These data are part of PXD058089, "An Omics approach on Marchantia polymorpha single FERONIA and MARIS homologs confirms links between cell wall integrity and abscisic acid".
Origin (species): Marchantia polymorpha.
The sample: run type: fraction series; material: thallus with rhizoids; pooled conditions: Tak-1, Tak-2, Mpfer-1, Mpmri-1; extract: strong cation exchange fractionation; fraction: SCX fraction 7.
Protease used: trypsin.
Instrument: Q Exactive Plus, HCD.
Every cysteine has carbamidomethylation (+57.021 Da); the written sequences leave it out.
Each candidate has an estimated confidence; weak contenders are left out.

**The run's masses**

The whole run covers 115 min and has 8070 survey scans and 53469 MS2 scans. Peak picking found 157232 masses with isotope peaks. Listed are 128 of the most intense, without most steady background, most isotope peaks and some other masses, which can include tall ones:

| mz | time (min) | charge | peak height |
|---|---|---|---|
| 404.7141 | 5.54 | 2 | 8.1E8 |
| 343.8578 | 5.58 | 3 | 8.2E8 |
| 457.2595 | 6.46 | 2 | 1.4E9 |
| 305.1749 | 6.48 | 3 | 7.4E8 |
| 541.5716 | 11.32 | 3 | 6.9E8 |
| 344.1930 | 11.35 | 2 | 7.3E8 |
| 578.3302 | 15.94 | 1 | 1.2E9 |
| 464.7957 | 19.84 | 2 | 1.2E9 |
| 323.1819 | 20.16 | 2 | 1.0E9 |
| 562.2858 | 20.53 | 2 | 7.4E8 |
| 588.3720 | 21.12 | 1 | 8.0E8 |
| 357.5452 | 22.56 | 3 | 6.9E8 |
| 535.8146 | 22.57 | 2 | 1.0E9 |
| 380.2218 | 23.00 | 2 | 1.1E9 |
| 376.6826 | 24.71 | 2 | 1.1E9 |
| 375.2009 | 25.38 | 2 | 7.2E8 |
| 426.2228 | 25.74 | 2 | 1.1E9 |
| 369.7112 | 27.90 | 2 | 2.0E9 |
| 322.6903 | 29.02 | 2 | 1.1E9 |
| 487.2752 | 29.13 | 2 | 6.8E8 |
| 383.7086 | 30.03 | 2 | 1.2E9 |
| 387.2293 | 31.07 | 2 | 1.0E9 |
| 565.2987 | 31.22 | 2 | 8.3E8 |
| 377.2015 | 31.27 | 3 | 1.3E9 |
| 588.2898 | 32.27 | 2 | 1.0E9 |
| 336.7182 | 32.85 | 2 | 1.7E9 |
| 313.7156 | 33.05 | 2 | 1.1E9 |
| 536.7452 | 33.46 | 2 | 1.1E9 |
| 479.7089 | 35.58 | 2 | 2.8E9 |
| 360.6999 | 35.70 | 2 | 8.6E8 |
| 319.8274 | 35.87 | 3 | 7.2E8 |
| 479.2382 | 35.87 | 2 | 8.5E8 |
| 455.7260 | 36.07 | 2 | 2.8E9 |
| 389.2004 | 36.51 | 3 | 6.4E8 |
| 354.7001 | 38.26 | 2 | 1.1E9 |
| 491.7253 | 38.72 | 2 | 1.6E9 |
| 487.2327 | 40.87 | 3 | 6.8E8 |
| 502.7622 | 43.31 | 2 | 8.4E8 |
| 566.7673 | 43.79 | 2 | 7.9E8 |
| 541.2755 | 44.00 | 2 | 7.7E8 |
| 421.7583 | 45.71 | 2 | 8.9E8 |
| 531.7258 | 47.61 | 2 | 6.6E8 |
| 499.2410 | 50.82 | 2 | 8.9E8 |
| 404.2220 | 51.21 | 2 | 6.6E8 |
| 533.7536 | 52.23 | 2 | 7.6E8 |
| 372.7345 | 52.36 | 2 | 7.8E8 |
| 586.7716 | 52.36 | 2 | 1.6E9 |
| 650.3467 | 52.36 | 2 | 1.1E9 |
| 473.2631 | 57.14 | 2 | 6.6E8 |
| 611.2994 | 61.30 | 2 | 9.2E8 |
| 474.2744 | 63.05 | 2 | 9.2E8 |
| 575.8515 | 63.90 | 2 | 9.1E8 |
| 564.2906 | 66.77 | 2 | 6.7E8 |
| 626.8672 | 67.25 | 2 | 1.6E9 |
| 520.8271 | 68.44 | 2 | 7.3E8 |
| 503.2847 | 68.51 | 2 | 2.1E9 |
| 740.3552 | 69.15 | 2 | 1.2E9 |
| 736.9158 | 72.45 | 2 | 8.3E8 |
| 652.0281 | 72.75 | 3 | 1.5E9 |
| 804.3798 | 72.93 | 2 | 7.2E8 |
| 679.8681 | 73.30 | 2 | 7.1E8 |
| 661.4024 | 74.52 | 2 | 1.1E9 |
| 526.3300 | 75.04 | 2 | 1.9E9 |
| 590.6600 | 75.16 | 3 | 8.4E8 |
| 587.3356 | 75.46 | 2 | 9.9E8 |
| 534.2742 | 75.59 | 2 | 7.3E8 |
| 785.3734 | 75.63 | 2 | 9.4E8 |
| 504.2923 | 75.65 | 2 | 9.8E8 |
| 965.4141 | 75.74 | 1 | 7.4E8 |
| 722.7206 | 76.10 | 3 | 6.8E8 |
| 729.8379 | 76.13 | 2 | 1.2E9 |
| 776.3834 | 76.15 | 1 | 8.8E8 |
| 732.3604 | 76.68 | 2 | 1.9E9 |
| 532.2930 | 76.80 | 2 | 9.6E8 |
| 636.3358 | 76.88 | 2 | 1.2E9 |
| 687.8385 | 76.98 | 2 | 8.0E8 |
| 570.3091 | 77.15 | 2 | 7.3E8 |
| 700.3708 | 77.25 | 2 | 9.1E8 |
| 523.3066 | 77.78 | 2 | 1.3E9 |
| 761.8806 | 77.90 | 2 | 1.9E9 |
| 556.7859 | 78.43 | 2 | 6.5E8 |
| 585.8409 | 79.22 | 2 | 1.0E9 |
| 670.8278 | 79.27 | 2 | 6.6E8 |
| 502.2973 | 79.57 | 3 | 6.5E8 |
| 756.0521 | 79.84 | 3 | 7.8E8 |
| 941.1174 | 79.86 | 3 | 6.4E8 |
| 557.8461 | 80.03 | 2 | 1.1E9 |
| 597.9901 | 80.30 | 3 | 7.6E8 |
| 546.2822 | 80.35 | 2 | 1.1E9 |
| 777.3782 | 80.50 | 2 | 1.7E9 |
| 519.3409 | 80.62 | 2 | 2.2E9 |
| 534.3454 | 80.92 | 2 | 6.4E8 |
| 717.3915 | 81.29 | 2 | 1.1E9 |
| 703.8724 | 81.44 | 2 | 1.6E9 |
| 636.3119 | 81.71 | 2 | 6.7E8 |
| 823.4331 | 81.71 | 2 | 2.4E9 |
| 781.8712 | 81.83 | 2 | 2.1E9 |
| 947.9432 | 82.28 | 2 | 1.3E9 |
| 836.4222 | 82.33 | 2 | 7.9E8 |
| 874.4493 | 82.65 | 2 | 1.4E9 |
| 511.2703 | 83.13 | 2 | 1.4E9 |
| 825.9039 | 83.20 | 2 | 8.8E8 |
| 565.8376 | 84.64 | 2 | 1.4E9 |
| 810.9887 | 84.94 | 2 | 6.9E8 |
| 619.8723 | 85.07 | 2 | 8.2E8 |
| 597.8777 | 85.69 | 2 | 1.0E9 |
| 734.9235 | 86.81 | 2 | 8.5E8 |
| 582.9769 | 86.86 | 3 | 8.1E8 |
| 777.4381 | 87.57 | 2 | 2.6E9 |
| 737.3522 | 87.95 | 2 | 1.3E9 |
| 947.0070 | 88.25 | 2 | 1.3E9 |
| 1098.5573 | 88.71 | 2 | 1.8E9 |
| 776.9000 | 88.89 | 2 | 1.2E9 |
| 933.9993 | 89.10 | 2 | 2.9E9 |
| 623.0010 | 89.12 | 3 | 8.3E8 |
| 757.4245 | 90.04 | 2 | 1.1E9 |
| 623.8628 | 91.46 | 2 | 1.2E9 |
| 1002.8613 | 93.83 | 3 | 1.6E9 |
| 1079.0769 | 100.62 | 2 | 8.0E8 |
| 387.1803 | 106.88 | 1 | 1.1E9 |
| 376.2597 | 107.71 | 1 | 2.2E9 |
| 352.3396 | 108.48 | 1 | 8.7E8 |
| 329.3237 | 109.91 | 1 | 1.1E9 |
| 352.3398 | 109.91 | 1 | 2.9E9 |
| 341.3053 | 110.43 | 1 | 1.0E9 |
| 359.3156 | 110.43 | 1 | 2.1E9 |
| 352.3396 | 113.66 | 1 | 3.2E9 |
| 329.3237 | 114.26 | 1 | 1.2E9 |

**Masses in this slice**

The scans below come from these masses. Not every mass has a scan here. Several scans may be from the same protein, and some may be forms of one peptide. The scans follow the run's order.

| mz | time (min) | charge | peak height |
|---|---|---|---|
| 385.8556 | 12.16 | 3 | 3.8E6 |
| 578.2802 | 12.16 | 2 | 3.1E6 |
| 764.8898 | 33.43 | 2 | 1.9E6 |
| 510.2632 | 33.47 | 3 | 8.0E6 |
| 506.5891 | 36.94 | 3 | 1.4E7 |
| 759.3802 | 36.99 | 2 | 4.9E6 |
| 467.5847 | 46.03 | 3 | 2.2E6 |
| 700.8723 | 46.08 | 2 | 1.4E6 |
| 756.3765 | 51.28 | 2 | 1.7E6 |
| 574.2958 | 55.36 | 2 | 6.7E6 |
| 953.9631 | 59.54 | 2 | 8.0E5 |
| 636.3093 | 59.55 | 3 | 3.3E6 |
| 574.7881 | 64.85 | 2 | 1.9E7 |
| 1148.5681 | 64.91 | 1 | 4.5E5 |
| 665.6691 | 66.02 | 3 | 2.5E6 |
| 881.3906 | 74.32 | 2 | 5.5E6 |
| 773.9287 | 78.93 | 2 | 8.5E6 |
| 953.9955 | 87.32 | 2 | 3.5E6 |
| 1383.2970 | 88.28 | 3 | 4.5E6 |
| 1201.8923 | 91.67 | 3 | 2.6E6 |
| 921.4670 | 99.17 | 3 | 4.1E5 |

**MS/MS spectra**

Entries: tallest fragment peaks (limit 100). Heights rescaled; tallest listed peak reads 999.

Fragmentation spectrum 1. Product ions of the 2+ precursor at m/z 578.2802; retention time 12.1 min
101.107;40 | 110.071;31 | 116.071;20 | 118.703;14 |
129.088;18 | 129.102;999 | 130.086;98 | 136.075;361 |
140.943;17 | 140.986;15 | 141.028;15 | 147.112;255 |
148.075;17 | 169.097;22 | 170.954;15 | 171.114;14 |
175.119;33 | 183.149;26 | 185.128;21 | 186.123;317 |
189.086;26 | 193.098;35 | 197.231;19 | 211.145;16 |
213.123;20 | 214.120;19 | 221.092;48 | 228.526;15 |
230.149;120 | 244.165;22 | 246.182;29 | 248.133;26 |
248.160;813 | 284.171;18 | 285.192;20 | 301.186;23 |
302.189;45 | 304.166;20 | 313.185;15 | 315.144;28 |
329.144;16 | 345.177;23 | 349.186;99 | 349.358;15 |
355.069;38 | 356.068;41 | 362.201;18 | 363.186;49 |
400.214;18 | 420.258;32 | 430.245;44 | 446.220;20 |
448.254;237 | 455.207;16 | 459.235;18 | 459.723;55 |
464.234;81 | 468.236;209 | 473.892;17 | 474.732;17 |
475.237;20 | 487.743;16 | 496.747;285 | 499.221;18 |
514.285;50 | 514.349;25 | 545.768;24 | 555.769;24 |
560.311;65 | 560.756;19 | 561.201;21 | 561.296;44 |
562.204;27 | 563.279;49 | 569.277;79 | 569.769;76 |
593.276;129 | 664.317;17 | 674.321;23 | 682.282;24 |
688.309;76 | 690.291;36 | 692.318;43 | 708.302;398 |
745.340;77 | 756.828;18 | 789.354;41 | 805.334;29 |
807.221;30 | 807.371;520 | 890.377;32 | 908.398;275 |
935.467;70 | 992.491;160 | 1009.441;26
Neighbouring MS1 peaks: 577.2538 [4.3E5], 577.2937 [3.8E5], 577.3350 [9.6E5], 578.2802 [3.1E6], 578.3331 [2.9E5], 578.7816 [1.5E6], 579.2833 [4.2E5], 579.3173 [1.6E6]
Likeliest peptide: YGKVDETDTK (near certain)
From: Uncharacterized protein (AXG93_209s1050, A0A176VHA8)
Peak identities: y1 = 147.112, y2 = 248.160, y3 = 363.186, y4 = 464.234, y5 = 593.276, y6 = 708.302, y7 = 807.371, y8 = 935.467, y8++ = 468.236, y9 = 992.491, y9++ = 496.747, b2 = 221.092, b3 = 349.186, b4 = 448.254, b5 = 563.279, b6 = 692.318, b8 = 908.398, b9 = 1009.441, y1-H2O = 129.102, y1-NH3 = 130.086, y2-H2O = 230.149, y3-H2O = 345.177, y4-H2O = 446.220, y6-H2O = 690.291, y7-H2O = 789.354, y8-H2O++ = 459.235, y8-NH3++ = 459.723, y9-H2O++ = 487.743, b4-H2O = 430.245, a2 = 193.098, a4 = 420.258, parent-H2O++ = 569.277, parent-NH3++ = 569.769, internal GK = 186.123, internal GKV = 285.192, immonium K = 101.107, immonium Y = 136.075

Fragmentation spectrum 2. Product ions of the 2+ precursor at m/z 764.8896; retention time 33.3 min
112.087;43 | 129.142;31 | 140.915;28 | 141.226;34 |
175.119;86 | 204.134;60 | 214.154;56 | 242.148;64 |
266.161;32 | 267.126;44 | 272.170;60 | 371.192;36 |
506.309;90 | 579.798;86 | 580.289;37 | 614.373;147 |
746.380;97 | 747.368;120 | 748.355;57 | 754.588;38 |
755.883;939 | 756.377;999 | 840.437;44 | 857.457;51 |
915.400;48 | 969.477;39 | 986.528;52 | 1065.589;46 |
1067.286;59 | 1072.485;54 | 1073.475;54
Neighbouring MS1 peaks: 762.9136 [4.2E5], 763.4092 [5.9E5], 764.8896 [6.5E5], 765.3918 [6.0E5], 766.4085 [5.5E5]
Likeliest peptide: QLETAEAGDVSRPR (very likely)
From: ABC transporter domain-containing protein (Mp_3g20590, A0AAF6B2Z2)
Peak identities: y1 = 175.119, y2 = 272.170, y5 = 614.373, y8 = 857.457, y11++ = 579.798, b2 = 242.148, b3 = 371.192, b9 = 915.400, y8-NH3 = 840.437, y9-NH3 = 969.477, a2 = 214.154, parent-H2O++ = 755.883, parent-NH3++ = 756.377, immonium R-NH3 = 112.087

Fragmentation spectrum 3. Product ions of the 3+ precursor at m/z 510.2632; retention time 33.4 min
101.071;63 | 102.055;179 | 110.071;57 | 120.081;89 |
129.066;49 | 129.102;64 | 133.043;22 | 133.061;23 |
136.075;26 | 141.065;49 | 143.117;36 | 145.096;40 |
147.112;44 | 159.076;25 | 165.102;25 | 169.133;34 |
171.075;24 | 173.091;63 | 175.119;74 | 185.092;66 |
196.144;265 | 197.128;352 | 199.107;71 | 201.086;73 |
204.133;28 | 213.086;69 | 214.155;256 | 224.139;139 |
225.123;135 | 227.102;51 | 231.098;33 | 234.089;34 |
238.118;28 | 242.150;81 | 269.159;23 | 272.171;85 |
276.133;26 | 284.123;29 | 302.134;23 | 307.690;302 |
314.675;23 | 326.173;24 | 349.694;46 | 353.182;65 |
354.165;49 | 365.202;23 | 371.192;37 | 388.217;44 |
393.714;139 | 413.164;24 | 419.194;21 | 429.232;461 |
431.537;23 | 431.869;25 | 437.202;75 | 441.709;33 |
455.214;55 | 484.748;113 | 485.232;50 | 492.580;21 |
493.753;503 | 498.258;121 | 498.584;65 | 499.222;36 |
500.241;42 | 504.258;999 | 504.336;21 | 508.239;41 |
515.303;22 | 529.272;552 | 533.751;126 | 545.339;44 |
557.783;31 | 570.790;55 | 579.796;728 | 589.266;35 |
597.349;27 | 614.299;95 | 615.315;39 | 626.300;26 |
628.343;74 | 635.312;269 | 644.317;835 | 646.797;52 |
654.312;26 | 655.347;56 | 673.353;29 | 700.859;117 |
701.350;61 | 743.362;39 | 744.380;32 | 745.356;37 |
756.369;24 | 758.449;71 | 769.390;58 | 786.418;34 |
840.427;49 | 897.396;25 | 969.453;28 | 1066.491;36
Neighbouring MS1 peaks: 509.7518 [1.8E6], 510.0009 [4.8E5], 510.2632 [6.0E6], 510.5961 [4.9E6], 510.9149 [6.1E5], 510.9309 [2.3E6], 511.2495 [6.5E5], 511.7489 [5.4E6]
Same neutral mass as scan 2, at another charge and at about the same time. Recurring here: that scan's b2, b3, y1, y2 and y11++.
Likeliest peptide: QLETAEAGDVSRPR (near certain)
From: ABC transporter domain-containing protein (Mp_3g20590, A0AAF6B2Z2)
Peak identities: y1 = 175.119, y2 = 272.171, y4 = 515.303, y5++ = 307.690, y6++ = 365.202, y7 = 786.418, y7++ = 393.714, y8++ = 429.232, y9++ = 493.753, y10++ = 529.272, y11++ = 579.796, y12++ = 644.317, y13++ = 700.859, b2 = 242.150, b3 = 371.192, b7 = 743.362, y5-NH3 = 597.349, y7-NH3 = 769.390, y8-NH3 = 840.427, y9-H2O++ = 484.748, y11-H2O++ = 570.790, y12-H2O++ = 635.312, b2-H2O = 224.139, b2-NH3 = 225.123, b3-H2O = 353.182, b3-NH3 = 354.165, b4-NH3 = 455.214, b6-H2O = 654.312, b9-H2O = 897.396, a1 = 101.071, a2 = 214.155, parent-H2O+++ = 504.258, internal AG = 129.066, internal TA-CO = 145.096, internal TA = 173.091, internal AE = 201.086, internal ET-H2O = 213.086, internal ET = 231.098, internal ETA-H2O = 284.123, internal ETA = 302.134, immonium E = 102.055

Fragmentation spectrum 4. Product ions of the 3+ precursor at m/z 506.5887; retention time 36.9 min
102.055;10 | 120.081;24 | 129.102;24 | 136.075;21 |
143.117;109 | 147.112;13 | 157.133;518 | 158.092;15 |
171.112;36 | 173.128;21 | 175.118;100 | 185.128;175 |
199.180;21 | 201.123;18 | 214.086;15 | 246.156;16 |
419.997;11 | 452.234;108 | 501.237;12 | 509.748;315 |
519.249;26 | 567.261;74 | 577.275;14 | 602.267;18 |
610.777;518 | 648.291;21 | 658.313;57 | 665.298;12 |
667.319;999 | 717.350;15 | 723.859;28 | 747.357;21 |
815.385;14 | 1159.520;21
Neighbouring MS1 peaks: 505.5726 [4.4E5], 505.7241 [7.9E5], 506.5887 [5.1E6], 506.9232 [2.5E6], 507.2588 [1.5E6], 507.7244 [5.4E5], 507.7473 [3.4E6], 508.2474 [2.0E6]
Likeliest peptide: AIISDDRVEQSER (near certain)
From: ABC transporter domain-containing protein (Mp_3g20590, A0AAF6B2Z2)
Peak identities: y1 = 175.118, y4 = 519.249, y5 = 648.291, y6 = 747.357, y7++ = 452.234, y8++ = 509.748, y9++ = 567.261, y10++ = 610.777, y11++ = 667.319, y12++ = 723.859, b2 = 185.128, y1-NH3 = 158.092, y4-H2O = 501.237, y10-NH3++ = 602.267, y11-H2O++ = 658.313, a2 = 157.133, internal IS-CO = 173.128, internal IS = 201.123, immonium E = 102.055

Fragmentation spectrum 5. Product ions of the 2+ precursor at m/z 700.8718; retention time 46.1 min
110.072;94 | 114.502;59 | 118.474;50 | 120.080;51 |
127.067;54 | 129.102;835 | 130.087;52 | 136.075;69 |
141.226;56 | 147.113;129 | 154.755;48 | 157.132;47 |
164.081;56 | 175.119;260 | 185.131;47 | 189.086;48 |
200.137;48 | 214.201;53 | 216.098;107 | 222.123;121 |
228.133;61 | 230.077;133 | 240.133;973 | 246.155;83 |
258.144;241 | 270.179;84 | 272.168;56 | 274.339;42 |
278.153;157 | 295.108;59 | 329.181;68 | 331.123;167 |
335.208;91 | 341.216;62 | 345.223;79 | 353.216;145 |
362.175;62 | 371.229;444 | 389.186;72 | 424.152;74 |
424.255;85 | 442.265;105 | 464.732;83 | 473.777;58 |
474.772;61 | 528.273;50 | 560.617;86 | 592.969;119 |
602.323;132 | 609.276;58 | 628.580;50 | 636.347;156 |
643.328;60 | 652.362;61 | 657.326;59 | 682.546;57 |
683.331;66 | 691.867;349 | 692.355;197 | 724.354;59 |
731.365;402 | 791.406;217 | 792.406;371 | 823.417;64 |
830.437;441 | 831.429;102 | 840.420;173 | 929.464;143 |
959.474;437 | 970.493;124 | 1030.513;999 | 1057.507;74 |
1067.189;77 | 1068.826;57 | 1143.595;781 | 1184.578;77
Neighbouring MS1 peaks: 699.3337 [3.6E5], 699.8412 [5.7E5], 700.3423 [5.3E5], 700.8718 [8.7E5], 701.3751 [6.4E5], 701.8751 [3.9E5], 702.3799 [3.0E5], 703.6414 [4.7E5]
Likeliest peptide: EKIAEVEQEVAR (near certain)
From: Hemimethylated DNA-binding domain-containing protein (AXG93_436s1180, A0A176VCJ2)
Peak identities: y1 = 175.119, y2 = 246.155, y3 = 345.223, y5 = 602.323, y6 = 731.365, y7 = 830.437, y8 = 959.474, y9 = 1030.513, y10 = 1143.595, y11++ = 636.347, b2 = 258.144, b3 = 371.229, b4 = 442.265, b2-H2O = 240.133, b3-H2O = 353.216, b4-H2O = 424.255, b6-H2O = 652.362, parent-H2O++ = 691.867, parent-NH3++ = 692.355

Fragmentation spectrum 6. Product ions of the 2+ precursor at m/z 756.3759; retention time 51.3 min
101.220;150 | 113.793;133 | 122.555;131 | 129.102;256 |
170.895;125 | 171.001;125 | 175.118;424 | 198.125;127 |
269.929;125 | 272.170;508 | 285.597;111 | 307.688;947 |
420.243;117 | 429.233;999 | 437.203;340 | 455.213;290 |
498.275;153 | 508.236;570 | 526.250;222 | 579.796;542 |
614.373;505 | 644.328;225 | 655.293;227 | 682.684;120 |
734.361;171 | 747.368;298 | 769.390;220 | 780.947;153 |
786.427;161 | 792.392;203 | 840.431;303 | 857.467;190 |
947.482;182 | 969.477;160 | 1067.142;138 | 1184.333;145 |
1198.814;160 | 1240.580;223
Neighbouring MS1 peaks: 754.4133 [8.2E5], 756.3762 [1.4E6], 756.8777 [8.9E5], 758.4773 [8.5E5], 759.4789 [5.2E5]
Relative to scan 2, the neutral mass is about 17.03 Da lighter. Recurring here: scan 2's y1, y2, y5 and y11++.
Likeliest peptide: (-17.03)-QLETAEAGDVSRPR (near certain)
From: ABC transporter domain-containing protein (Mp_3g20590, A0AAF6B2Z2)
Peak identities: y1 = 175.118, y2 = 272.170, y5 = 614.373, y7 = 786.427, y8++ = 429.233, y11++ = 579.796, b4 = 455.213, b5 = 526.250, b6 = 655.293, b12 = 1240.580, y4-NH3 = 498.275, y7-NH3 = 769.390, y8-NH3 = 840.431, y9-NH3 = 969.477, b4-H2O = 437.203, b5-H2O = 508.236, parent-H2O++ = 747.368

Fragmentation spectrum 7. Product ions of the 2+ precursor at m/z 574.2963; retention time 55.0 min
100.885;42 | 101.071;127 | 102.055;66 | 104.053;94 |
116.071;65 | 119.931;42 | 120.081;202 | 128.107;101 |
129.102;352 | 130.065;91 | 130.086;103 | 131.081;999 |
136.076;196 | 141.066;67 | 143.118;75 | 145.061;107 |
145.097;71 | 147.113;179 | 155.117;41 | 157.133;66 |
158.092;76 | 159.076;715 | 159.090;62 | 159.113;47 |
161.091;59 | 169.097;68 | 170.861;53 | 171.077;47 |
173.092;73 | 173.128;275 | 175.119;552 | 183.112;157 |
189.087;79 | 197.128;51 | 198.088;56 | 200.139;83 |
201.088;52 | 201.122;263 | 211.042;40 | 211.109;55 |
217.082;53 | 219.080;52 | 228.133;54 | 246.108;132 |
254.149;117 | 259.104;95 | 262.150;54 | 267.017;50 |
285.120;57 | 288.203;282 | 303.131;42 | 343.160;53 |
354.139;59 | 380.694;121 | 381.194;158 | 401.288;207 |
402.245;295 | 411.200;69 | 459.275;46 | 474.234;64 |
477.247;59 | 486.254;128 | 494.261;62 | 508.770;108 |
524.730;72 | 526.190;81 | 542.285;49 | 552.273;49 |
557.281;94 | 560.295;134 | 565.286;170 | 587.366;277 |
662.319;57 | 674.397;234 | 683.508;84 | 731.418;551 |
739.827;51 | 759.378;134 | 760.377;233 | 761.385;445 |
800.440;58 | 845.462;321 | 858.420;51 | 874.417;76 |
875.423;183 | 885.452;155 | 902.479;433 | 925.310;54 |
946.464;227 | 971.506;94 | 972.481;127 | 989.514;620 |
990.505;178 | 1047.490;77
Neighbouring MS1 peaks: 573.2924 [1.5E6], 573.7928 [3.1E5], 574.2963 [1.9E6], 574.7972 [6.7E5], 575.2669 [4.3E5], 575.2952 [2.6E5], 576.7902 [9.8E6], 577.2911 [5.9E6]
Likeliest peptide: SASGNGSWIIR (near certain)
From: Uncharacterized protein (AXG93_209s1050, A0A176VHA8)
Peak identities: y1 = 175.119, y2 = 288.203, y3 = 401.288, y4 = 587.366, y5 = 674.397, y6 = 731.418, y7 = 845.462, y8 = 902.479, y9 = 989.514, b2 = 159.076, b3 = 246.108, b4 = 303.131, y1-NH3 = 158.092, y8-NH3 = 885.452, y9-H2O = 971.506, y9-NH3 = 972.481, y9-H2O++ = 486.254, b2-H2O = 141.066, b4-H2O = 285.120, a2 = 131.081, parent-H2O++ = 565.286, internal SG = 145.061, internal SGN = 259.104, immonium W = 159.090

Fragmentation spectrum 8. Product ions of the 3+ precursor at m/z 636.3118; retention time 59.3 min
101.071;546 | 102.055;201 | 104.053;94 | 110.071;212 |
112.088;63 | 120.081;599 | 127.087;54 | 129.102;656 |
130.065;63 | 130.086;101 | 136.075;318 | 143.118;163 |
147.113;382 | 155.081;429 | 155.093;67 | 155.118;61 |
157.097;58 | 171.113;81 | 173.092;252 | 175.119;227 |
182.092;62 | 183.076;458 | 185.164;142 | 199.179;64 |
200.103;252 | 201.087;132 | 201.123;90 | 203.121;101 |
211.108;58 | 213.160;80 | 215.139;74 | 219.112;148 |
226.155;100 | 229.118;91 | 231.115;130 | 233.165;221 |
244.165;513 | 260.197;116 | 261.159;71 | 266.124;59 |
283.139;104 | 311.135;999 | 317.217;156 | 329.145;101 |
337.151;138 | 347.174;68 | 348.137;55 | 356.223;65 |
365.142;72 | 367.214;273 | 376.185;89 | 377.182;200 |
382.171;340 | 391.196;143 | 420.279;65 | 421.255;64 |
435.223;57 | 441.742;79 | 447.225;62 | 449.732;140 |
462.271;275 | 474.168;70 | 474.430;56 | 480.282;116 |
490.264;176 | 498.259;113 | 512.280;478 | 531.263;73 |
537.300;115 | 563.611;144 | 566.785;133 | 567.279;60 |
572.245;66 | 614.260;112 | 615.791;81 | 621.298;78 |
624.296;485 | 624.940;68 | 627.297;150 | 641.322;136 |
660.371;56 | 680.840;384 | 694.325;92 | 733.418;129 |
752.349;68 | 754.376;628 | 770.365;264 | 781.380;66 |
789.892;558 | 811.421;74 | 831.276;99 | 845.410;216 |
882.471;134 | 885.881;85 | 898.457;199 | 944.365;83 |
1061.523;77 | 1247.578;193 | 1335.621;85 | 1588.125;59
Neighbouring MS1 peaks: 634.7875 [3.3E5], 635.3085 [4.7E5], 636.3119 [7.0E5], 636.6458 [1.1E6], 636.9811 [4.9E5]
Likeliest peptide: EAQAFIDAYKEEPGNPK (near certain)
From: Nucleoporin Nup54 alpha-helical domain-containing protein (AXG93_3104s1010, A0A176WRW9)
Peak identities: y1 = 147.113, y2 = 244.165, y5 = 512.280, y6 = 641.322, y7 = 770.365, y8 = 898.457, y8++ = 449.732, y9 = 1061.523, y9++ = 531.263, y10++ = 566.785, y11 = 1247.578, y11++ = 624.296, y12++ = 680.840, y13++ = 754.376, y14++ = 789.892, b2 = 201.087, b3 = 329.145, y1-H2O = 129.102, y1-NH3 = 130.086, y2-H2O = 226.155, y7-H2O = 752.349, y11-NH3++ = 615.791, y14-NH3++ = 781.380, y15-NH3++ = 845.410, b2-H2O = 183.076, b3-H2O = 311.135, b4-H2O = 382.171, a1 = 102.055, a2 = 173.092, internal PG-CO = 127.087, internal PG = 155.081, internal AQ = 200.103, internal ID-CO = 201.123, internal AF = 219.112, internal ID = 229.118, internal FI-CO = 233.165, internal FI = 261.159, internal FID = 376.185, internal AFID = 447.225, immonium Q = 101.071, immonium F = 120.081, immonium Y = 136.075

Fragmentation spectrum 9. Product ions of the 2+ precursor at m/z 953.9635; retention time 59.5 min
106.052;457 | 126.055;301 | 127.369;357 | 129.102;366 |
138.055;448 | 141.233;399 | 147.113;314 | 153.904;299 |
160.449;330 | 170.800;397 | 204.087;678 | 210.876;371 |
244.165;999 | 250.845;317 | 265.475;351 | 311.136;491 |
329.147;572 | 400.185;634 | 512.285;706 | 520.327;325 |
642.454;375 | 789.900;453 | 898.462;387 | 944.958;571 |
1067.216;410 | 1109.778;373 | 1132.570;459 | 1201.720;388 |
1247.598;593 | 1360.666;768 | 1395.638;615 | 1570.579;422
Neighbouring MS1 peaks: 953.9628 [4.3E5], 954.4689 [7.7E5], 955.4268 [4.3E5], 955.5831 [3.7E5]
The same neutral mass as scan 8, in a different charge state and at about the same time. Recurring here: that scan's b3, y1, y2, y5, y8, y11 and y14++.
Likeliest peptide: EAQAFIDAYKEEPGNPK (near certain)
From: Nucleoporin Nup54 alpha-helical domain-containing protein (AXG93_3104s1010, A0A176WRW9)
Peak identities: y1 = 147.113, y2 = 244.165, y5 = 512.285, y8 = 898.462, y10 = 1132.570, y11 = 1247.598, y12 = 1360.666, y14++ = 789.900, b3 = 329.147, b4 = 400.185, b12 = 1395.638, y1-H2O = 129.102, b3-H2O = 311.136, parent-H2O++ = 944.958

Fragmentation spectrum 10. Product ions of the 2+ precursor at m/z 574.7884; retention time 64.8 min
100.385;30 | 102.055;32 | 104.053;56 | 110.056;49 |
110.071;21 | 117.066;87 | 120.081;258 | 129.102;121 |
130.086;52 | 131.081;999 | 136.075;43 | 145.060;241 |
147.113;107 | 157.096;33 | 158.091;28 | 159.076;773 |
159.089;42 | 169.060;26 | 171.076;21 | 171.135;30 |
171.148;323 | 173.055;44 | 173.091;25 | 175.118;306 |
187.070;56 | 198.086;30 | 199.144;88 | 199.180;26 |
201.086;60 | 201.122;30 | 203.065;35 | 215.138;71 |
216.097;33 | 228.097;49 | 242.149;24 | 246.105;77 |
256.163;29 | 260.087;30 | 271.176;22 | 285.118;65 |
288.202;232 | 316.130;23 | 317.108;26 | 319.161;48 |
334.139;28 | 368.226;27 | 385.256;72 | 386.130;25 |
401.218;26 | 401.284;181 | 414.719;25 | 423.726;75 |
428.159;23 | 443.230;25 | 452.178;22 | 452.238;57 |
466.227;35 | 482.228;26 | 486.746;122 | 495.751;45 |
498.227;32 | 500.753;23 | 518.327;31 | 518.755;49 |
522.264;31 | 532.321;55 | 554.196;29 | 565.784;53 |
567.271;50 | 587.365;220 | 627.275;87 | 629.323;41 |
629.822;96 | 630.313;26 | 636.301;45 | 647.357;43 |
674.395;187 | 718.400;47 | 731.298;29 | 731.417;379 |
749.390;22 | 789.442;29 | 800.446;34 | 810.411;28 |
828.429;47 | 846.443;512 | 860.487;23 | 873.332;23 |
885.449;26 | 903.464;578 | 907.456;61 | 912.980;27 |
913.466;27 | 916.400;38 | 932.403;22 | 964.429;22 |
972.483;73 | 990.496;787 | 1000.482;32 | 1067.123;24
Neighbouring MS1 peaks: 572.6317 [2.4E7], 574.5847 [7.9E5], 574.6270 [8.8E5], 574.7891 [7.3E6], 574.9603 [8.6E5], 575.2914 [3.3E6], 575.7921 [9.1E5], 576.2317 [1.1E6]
Relative to scan 7, this peptide measures about 0.98 Da heavier. The peaks in common include scan 7's b2, b3, y1, y2, y3, y4, y5 and y6. Moved by the same mass: that scan's y7 to 846.443, y8 to 903.464, y9 to 990.496.
Likeliest peptide: SASGN(+0.98)GSWIIR (near certain)
From: Uncharacterized protein (AXG93_209s1050, A0A176VHA8)
Peak identities: y1 = 175.118, y2 = 288.202, y3 = 401.284, y4 = 587.365, y5 = 674.395, y6 = 731.417, y7 = 846.443, y7++ = 423.726, y8 = 903.464, y8++ = 452.238, y9 = 990.496, y9++ = 495.751, b2 = 159.076, b3 = 246.105, y1-NH3 = 158.091, y2-NH3 = 271.176, y7-H2O = 828.429, y7-H2O++ = 414.719, y8-H2O = 885.449, y8-H2O++ = 443.230, y9-H2O = 972.483, y9-H2O++ = 486.746, y10-H2O++ = 522.264, b3-H2O = 228.097, b4-H2O = 285.118, a2 = 131.081, parent-H2O++ = 565.784, internal SG-CO = 117.066, internal SG = 145.060, internal GN(+0.98) = 173.055, internal ASG-H2O = 198.086, internal ASG = 216.097, internal SGN(+0.98) = 260.087, internal SGN(+0.98)G = 317.108, immonium W = 159.089

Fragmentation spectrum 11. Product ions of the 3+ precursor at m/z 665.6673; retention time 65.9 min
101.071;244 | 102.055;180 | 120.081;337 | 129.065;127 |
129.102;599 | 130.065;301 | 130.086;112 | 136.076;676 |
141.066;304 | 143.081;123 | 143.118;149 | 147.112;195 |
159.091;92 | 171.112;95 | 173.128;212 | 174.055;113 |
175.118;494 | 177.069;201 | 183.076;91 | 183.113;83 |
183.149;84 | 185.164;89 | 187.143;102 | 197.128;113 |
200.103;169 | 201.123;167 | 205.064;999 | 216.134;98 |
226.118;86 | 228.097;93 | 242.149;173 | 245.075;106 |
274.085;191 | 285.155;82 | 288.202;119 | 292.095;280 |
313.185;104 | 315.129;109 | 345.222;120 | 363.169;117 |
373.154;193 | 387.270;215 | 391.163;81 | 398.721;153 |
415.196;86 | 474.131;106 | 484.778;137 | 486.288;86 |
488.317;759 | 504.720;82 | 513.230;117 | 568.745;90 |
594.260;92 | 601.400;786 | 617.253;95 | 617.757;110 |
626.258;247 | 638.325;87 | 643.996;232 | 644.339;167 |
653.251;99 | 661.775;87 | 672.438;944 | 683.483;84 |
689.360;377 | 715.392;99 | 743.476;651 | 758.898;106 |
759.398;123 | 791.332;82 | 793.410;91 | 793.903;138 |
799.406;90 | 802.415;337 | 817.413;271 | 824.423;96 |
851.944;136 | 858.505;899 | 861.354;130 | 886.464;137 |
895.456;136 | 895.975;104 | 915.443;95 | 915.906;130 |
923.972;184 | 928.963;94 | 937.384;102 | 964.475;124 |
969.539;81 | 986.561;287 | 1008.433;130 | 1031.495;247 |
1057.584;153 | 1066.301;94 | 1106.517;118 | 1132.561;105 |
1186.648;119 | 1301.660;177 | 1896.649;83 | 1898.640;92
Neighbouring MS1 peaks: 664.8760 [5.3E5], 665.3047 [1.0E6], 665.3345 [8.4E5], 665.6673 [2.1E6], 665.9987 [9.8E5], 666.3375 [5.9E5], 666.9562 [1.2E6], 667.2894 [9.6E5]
Likeliest peptide: M(+15.99)GSVSSKDEAQDAALTVLR with an M+1 precursor (near certain)
From: Hemimethylated DNA-binding domain-containing protein (AXG93_436s1180, A0A176VCJ2)
Peak identities: y1 = 175.118, y2 = 288.202, y3 = 387.270, y4 = 488.317, y5 = 601.400, y6 = 672.438, y7 = 743.476, y8 = 858.505, y9 = 986.561, y10 = 1057.584, y11 = 1186.648, y12 = 1301.660, y13++ = 715.392, y14++ = 758.898, y15++ = 802.415, y16++ = 851.944, y17++ = 895.456, y18++ = 923.972, b2 = 205.064, b3 = 292.095, b4 = 391.163, b9 = 937.384, b10 = 1008.433, b10++ = 504.720, b11++ = 568.745, b12++ = 626.258, b13++ = 661.775, y9-NH3 = 969.539, y9-H2O++ = 484.778, y15-H2O++ = 793.410, y15-NH3++ = 793.903, y17-H2O++ = 886.464, b2-CH4SO = 141.066, b3-CH4SO = 228.097, b3-H2O = 274.085, b4-H2O = 373.154, b12-H2O++ = 617.253, a2 = 177.069, a4 = 363.169, parent-CH4SO+++ = 643.996, internal AA = 143.081, internal TV-CO = 173.128, internal TV-H2O = 183.113, internal AQ = 200.103, internal TV = 201.123, internal SK = 216.134, internal DE = 245.075, internal AQD = 315.129, immonium Q = 101.071, immonium E = 102.055, b12-H2O++ isotope = 617.757, y14++ isotope = 759.398

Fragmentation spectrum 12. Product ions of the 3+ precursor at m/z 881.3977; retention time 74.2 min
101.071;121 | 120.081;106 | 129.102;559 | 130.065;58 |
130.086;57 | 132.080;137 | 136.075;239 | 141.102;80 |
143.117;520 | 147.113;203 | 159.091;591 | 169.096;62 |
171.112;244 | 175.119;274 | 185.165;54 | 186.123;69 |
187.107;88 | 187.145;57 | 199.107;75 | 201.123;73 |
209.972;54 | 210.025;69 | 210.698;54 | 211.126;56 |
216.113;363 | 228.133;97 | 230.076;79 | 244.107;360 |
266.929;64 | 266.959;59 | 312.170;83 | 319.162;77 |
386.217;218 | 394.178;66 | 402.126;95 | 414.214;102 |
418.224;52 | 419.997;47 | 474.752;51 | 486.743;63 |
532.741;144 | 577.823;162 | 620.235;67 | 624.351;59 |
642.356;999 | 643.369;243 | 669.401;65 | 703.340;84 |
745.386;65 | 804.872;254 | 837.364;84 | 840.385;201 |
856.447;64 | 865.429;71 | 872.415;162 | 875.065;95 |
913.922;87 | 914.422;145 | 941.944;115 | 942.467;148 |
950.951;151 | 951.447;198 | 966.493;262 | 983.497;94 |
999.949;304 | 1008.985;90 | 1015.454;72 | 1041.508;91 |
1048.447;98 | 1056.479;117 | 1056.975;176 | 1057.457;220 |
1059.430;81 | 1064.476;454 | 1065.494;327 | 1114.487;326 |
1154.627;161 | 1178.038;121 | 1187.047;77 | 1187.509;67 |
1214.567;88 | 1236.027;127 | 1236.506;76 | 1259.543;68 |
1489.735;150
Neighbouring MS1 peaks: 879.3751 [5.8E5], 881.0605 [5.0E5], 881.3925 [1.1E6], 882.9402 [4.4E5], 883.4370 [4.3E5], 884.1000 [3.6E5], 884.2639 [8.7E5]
Likeliest peptide: unassigned

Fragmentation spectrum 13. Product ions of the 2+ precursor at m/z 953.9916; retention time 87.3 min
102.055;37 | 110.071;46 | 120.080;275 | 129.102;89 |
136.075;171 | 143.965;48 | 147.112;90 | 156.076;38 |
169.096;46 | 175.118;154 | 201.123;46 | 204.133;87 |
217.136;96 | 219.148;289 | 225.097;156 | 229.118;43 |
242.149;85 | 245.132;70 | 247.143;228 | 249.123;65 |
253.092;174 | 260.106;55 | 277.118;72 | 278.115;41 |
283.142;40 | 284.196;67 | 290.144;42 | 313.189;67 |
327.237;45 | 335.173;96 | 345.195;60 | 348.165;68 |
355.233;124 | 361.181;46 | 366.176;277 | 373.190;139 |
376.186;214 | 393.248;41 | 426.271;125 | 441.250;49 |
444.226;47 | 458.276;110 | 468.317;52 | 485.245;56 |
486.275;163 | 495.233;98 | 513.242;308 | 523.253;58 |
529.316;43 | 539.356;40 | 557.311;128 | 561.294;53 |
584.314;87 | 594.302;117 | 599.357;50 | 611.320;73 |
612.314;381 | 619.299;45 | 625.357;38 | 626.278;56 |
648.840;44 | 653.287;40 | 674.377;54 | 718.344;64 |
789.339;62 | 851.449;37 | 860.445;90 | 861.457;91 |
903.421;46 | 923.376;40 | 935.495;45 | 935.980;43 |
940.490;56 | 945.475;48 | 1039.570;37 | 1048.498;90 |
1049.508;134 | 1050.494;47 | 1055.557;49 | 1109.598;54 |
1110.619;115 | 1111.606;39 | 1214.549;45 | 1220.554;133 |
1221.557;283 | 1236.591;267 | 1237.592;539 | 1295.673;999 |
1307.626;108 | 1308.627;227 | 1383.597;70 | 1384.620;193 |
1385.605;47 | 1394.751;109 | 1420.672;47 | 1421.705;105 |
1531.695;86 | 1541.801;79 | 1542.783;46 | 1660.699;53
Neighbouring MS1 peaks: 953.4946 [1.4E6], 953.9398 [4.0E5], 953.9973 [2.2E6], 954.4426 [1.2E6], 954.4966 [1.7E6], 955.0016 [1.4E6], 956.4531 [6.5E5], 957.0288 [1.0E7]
Likeliest peptide: IMAGLLAPDQ(+0.98)GEVYIMGK (very likely)
From: ABC transporter domain-containing protein (Mp_3g20590, A0AAF6B2Z2)
Peak identities: y1 = 147.112, y2 = 204.133, y3 = 335.173, y5 = 611.320, y9++ = 513.242, y11 = 1237.592, y11++ = 619.299, y12 = 1308.627, y13 = 1421.705, b2 = 245.132, b4 = 373.190, b5 = 486.275, b6 = 599.357, y1-H2O = 129.102, y5-NH3 = 594.302, y11-NH3 = 1220.554, a2 = 217.136, a4 = 345.195, a5 = 458.276, parent-NH3++ = 945.475, internal AGL = 242.149, internal MAG = 260.106, internal GLL = 284.196, internal AGLL = 355.233, immonium E = 102.055, immonium Y = 136.075

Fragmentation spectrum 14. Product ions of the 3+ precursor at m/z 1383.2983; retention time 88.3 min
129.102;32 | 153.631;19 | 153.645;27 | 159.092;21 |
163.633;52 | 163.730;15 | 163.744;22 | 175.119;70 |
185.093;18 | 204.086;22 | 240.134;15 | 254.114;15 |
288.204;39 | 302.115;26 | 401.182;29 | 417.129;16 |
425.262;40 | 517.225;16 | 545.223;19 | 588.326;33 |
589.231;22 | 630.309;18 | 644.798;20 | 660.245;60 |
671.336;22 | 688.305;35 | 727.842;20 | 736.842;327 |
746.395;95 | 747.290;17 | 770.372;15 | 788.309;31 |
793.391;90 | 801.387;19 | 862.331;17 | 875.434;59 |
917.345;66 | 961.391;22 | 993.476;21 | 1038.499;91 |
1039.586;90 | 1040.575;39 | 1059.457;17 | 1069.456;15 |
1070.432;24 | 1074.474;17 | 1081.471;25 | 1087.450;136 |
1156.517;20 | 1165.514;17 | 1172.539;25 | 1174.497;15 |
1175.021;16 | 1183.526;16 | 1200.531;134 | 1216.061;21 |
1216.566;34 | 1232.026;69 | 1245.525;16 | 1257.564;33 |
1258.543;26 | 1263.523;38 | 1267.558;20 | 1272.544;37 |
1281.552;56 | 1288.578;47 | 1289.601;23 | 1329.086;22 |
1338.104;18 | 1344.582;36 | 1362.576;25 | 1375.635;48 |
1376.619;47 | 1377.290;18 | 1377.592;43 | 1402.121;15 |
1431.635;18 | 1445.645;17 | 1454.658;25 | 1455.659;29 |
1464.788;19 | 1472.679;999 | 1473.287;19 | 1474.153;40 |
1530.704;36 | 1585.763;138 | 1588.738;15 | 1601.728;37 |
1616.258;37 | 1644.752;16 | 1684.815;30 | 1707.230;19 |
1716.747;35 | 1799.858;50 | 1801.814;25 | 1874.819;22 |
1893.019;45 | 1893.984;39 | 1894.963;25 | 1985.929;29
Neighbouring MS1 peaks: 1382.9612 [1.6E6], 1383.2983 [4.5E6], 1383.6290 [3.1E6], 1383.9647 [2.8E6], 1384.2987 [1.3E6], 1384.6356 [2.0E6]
Likeliest peptide: GDDEKDQEGILGSSGIDSAGTEWDVIPSSYYEGTYHIR with an M+1 precursor (near certain)
From: Uncharacterized protein (AXG93_209s1050, A0A176VHA8)
Peak identities: y1 = 175.119, y2 = 288.204, y3 = 425.262, y4 = 588.326, y6 = 746.395, y7 = 875.434, y8 = 1038.499, y10 = 1288.578, y10++ = 644.798, y11 = 1375.635, y11++ = 688.305, y12 = 1472.679, y12++ = 736.842, y13 = 1585.763, y13++ = 793.391, y14 = 1684.815, y15 = 1799.858, y16 = 1985.929, y16++ = 993.476, y20++ = 1172.539, y21++ = 1216.061, y25++ = 1402.121, y26++ = 1445.645, y27++ = 1474.153, y28++ = 1530.704, y33++ = 1801.814, b4 = 417.129, b5 = 545.223, b6 = 660.245, b7 = 788.309, b8 = 917.345, b10 = 1087.450, b11 = 1200.531, b12 = 1257.564, b13 = 1344.582, b14 = 1431.635, b16 = 1601.728, b17 = 1716.747, b19 = 1874.819, b22++ = 1081.471, b23++ = 1174.497, b24++ = 1232.026, b25++ = 1281.552, b26++ = 1338.104, y12-H2O = 1454.658, y12-NH3 = 1455.659, y12-H2O++ = 727.842, b10-H2O = 1069.456, b10-NH3 = 1070.432, b11-NH3 = 1183.526, b23-H2O++ = 1165.514, b25-H2O++ = 1272.544, b26-H2O++ = 1329.086, a5 = 517.225, a10 = 1059.457, parent-NH3+++ = 1377.290, internal PS = 185.093, internal WD = 302.115, internal WDV = 401.182, immonium W = 159.092, y21++ isotope = 1216.566

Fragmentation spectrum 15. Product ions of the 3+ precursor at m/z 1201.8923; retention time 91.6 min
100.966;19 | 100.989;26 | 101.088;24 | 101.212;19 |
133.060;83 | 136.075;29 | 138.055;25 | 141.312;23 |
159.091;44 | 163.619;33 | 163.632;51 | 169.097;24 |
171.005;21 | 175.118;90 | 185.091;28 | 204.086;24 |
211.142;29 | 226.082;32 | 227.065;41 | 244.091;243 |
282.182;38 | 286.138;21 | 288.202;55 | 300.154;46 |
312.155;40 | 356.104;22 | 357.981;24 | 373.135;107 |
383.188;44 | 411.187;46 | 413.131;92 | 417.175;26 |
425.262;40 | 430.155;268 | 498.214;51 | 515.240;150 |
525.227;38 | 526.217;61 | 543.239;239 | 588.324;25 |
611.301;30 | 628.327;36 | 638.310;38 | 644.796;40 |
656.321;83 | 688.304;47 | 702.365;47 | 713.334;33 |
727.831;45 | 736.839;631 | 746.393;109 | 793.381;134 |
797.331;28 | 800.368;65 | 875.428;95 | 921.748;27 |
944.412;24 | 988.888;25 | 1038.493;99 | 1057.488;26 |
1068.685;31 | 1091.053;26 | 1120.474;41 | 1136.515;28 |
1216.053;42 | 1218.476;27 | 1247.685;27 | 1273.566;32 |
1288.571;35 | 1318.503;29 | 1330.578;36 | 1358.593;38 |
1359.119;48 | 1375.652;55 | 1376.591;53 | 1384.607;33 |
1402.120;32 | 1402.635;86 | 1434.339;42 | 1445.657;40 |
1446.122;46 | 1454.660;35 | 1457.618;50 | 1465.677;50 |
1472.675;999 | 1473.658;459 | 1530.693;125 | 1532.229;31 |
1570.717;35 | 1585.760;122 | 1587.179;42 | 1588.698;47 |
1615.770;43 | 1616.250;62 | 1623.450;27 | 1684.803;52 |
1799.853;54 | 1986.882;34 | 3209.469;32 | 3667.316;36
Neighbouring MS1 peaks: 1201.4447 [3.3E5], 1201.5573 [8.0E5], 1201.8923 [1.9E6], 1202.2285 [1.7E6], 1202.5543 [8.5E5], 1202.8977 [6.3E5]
Likeliest peptide: DQEGILGSSGIDSAGTEWDVIPSSYYEGTYHIR with an M+1 precursor (near certain)
From: Uncharacterized protein (AXG93_209s1050, A0A176VHA8)
Peak identities: y1 = 175.118, y2 = 288.202, y3 = 425.262, y4 = 588.324, y6 = 746.393, y7 = 875.428, y8 = 1038.493, y10 = 1288.571, y10++ = 644.796, y11++ = 688.304, y12 = 1472.675, y12++ = 736.839, y13 = 1585.760, y13++ = 793.381, y14 = 1684.803, y15 = 1799.853, y21++ = 1216.053, y22++ = 1273.566, y25++ = 1402.120, y26++ = 1445.657, y28++ = 1530.693, y30++ = 1615.770, b2 = 244.091, b3 = 373.135, b4 = 430.155, b5 = 543.239, b6 = 656.321, b7 = 713.334, b8 = 800.368, b10 = 944.412, b14 = 1330.578, y11-NH3 = 1358.593, y12-H2O = 1454.660, y12-H2O++ = 727.831, y27-NH3++ = 1465.677, b2-H2O = 226.082, b2-NH3 = 227.065, b3-NH3 = 356.104, b4-NH3 = 413.131, b5-H2O = 525.227, b5-NH3 = 526.217, b6-H2O = 638.310, a5 = 515.240, a6 = 628.327, internal PS = 185.091, internal IP = 211.142, internal GID = 286.138, internal EGI = 300.154, internal TEW = 417.175, immonium Y = 136.075, immonium W = 159.091

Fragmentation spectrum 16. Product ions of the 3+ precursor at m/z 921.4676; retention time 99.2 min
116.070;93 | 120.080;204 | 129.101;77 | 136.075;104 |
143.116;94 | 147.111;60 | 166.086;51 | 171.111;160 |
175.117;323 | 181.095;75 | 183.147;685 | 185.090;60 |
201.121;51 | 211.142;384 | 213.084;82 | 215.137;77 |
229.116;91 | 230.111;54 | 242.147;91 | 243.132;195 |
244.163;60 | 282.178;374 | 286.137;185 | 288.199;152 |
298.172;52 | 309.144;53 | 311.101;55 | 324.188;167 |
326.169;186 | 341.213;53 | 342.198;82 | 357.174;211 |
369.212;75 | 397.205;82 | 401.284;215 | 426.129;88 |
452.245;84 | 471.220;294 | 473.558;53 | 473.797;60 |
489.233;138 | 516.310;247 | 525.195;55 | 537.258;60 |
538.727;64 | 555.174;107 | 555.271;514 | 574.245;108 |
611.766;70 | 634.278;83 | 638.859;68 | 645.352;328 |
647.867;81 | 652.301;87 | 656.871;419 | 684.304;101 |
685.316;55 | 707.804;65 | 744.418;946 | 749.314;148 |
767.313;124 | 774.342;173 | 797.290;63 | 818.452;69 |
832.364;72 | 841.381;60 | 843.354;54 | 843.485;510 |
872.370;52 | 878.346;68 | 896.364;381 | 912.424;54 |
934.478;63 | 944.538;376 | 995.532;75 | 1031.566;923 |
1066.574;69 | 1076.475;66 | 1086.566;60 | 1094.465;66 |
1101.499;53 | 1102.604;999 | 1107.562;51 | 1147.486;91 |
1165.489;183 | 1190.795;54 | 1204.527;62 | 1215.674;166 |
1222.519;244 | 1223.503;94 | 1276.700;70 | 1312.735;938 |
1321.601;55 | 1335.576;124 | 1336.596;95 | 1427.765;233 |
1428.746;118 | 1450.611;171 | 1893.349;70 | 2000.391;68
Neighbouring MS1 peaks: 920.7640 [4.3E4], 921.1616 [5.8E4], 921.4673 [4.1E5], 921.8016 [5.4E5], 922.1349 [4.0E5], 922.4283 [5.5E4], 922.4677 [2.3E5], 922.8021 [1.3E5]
Likeliest peptide: ELVM(+15.99)YDEPTAGLDPIASTVVEDLIR (near certain)
From: ABC transporter domain-containing protein (Mp_3g20590, A0AAF6B2Z2)
Peak identities: y1 = 175.117, y2 = 288.199, y3 = 401.284, y4 = 516.310, y5 = 645.352, y6 = 744.418, y7 = 843.485, y8 = 944.538, y9 = 1031.566, y10 = 1102.604, y11 = 1215.674, y12 = 1312.735, y12++ = 656.871, y13 = 1427.765, b2 = 243.132, b3 = 342.198, b4 = 489.233, b5 = 652.301, b6 = 767.313, b7 = 896.364, b9 = 1094.465, b10 = 1165.489, b11 = 1222.519, y12-H2O++ = 647.867, b3-H2O = 324.188, b4-H2O = 471.220, b5-H2O = 634.278, b6-H2O = 749.314, b7-CH4SO = 832.364, b7-H2O = 878.346, b10-CH4SO = 1101.499, b10-H2O = 1147.486, a2 = 215.137, internal GL-CO = 143.116, internal GL = 171.111, internal PI-CO = 183.147, internal DP-CO = 185.090, internal TV = 201.121, internal PI = 211.142, internal DP = 213.084, internal LD = 229.116, internal TAG = 230.111, internal AGL = 242.147, internal PIA = 282.178, internal GLD = 286.137, internal M(+15.99)Y = 311.101, internal LDP = 326.169, internal AGLD = 357.174, internal PIAS = 369.212, internal DPIA = 397.205, internal M(+15.99)YD = 426.129, internal VM(+15.99)YD = 525.195, internal M(+15.99)YDE = 555.174, internal PTAGLD = 555.271, immonium Y = 136.075

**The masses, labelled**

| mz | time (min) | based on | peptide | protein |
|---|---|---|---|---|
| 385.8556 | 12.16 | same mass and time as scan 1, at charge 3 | YGKVDETDTK | Uncharacterized protein (A0A176VHA8) |
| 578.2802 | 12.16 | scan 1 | YGKVDETDTK | Uncharacterized protein (A0A176VHA8) |
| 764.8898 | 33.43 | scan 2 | QLETAEAGDVSRPR | ABC transporter domain-containing protein (A0AAF6B2Z2) |
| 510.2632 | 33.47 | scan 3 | QLETAEAGDVSRPR | ABC transporter domain-containing protein (A0AAF6B2Z2) |
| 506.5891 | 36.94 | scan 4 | AIISDDRVEQSER | ABC transporter domain-containing protein (A0AAF6B2Z2) |
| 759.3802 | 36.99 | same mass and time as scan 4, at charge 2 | AIISDDRVEQSER | ABC transporter domain-containing protein (A0AAF6B2Z2) |
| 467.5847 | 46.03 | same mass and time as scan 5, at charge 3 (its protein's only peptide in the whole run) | EKIAEVEQEVAR | Hemimethylated DNA-binding domain-containing protein (A0A176VCJ2) (rests on one peptide) |
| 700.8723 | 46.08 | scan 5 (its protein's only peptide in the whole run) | EKIAEVEQEVAR | Hemimethylated DNA-binding domain-containing protein (A0A176VCJ2) (rests on one peptide) |
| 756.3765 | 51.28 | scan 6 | (-17.03)-QLETAEAGDVSRPR | ABC transporter domain-containing protein (A0AAF6B2Z2) |
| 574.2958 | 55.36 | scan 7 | SASGNGSWIIR | Uncharacterized protein (A0A176VHA8) |
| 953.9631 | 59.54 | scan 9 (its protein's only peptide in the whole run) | EAQAFIDAYKEEPGNPK | Nucleoporin Nup54 alpha-helical domain-containing protein (A0A176WRW9) (rests on one peptide) |
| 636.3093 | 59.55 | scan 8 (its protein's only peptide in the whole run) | EAQAFIDAYKEEPGNPK | Nucleoporin Nup54 alpha-helical domain-containing protein (A0A176WRW9) (rests on one peptide) |
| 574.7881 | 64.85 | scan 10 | SASGN(+0.98)GSWIIR | Uncharacterized protein (A0A176VHA8) |
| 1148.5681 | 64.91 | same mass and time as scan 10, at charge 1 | SASGN(+0.98)GSWIIR | Uncharacterized protein (A0A176VHA8) |
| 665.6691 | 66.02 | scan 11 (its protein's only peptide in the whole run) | M(+15.99)GSVSSKDEAQDAALTVLR with an M+1 precursor | Hemimethylated DNA-binding domain-containing protein (A0A176VCJ2) (rests on one peptide) |
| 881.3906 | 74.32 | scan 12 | unknown | - |
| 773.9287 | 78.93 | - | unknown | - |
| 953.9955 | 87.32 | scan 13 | IMAGLLAPDQ(+0.98)GEVYIMGK | ABC transporter domain-containing protein (A0AAF6B2Z2) |
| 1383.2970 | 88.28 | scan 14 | GDDEKDQEGILGSSGIDSAGTEWDVIPSSYYEGTYHIR with an M+1 precursor | Uncharacterized protein (A0A176VHA8) |
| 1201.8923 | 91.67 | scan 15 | DQEGILGSSGIDSAGTEWDVIPSSYYEGTYHIR with an M+1 precursor | Uncharacterized protein (A0A176VHA8) |
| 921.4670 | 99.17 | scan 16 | ELVM(+15.99)YDEPTAGLDPIASTVVEDLIR | ABC transporter domain-containing protein (A0AAF6B2Z2) |

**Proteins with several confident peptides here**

- Scans 1, 7, 10, 14 and 15: 4 peptides of Uncharacterized protein (AXG93_209s1050, A0A176VHA8). These scans cover residues 293-303, 314-351 and 388-397 of its 410 residues.
- Scans 2, 3, 4, 6, 13 and 16: 4 peptides of ABC transporter domain-containing protein (Mp_3g20590, A0AAF6B2Z2). These scans cover residues 89-102, 158-175 and 262-299 of its 374 residues.
- Scans 5 and 11: 2 peptides of Hemimethylated DNA-binding domain-containing protein (AXG93_436s1180, A0A176VCJ2). These scans cover residues 153-164 and 170-188 of its 366 residues.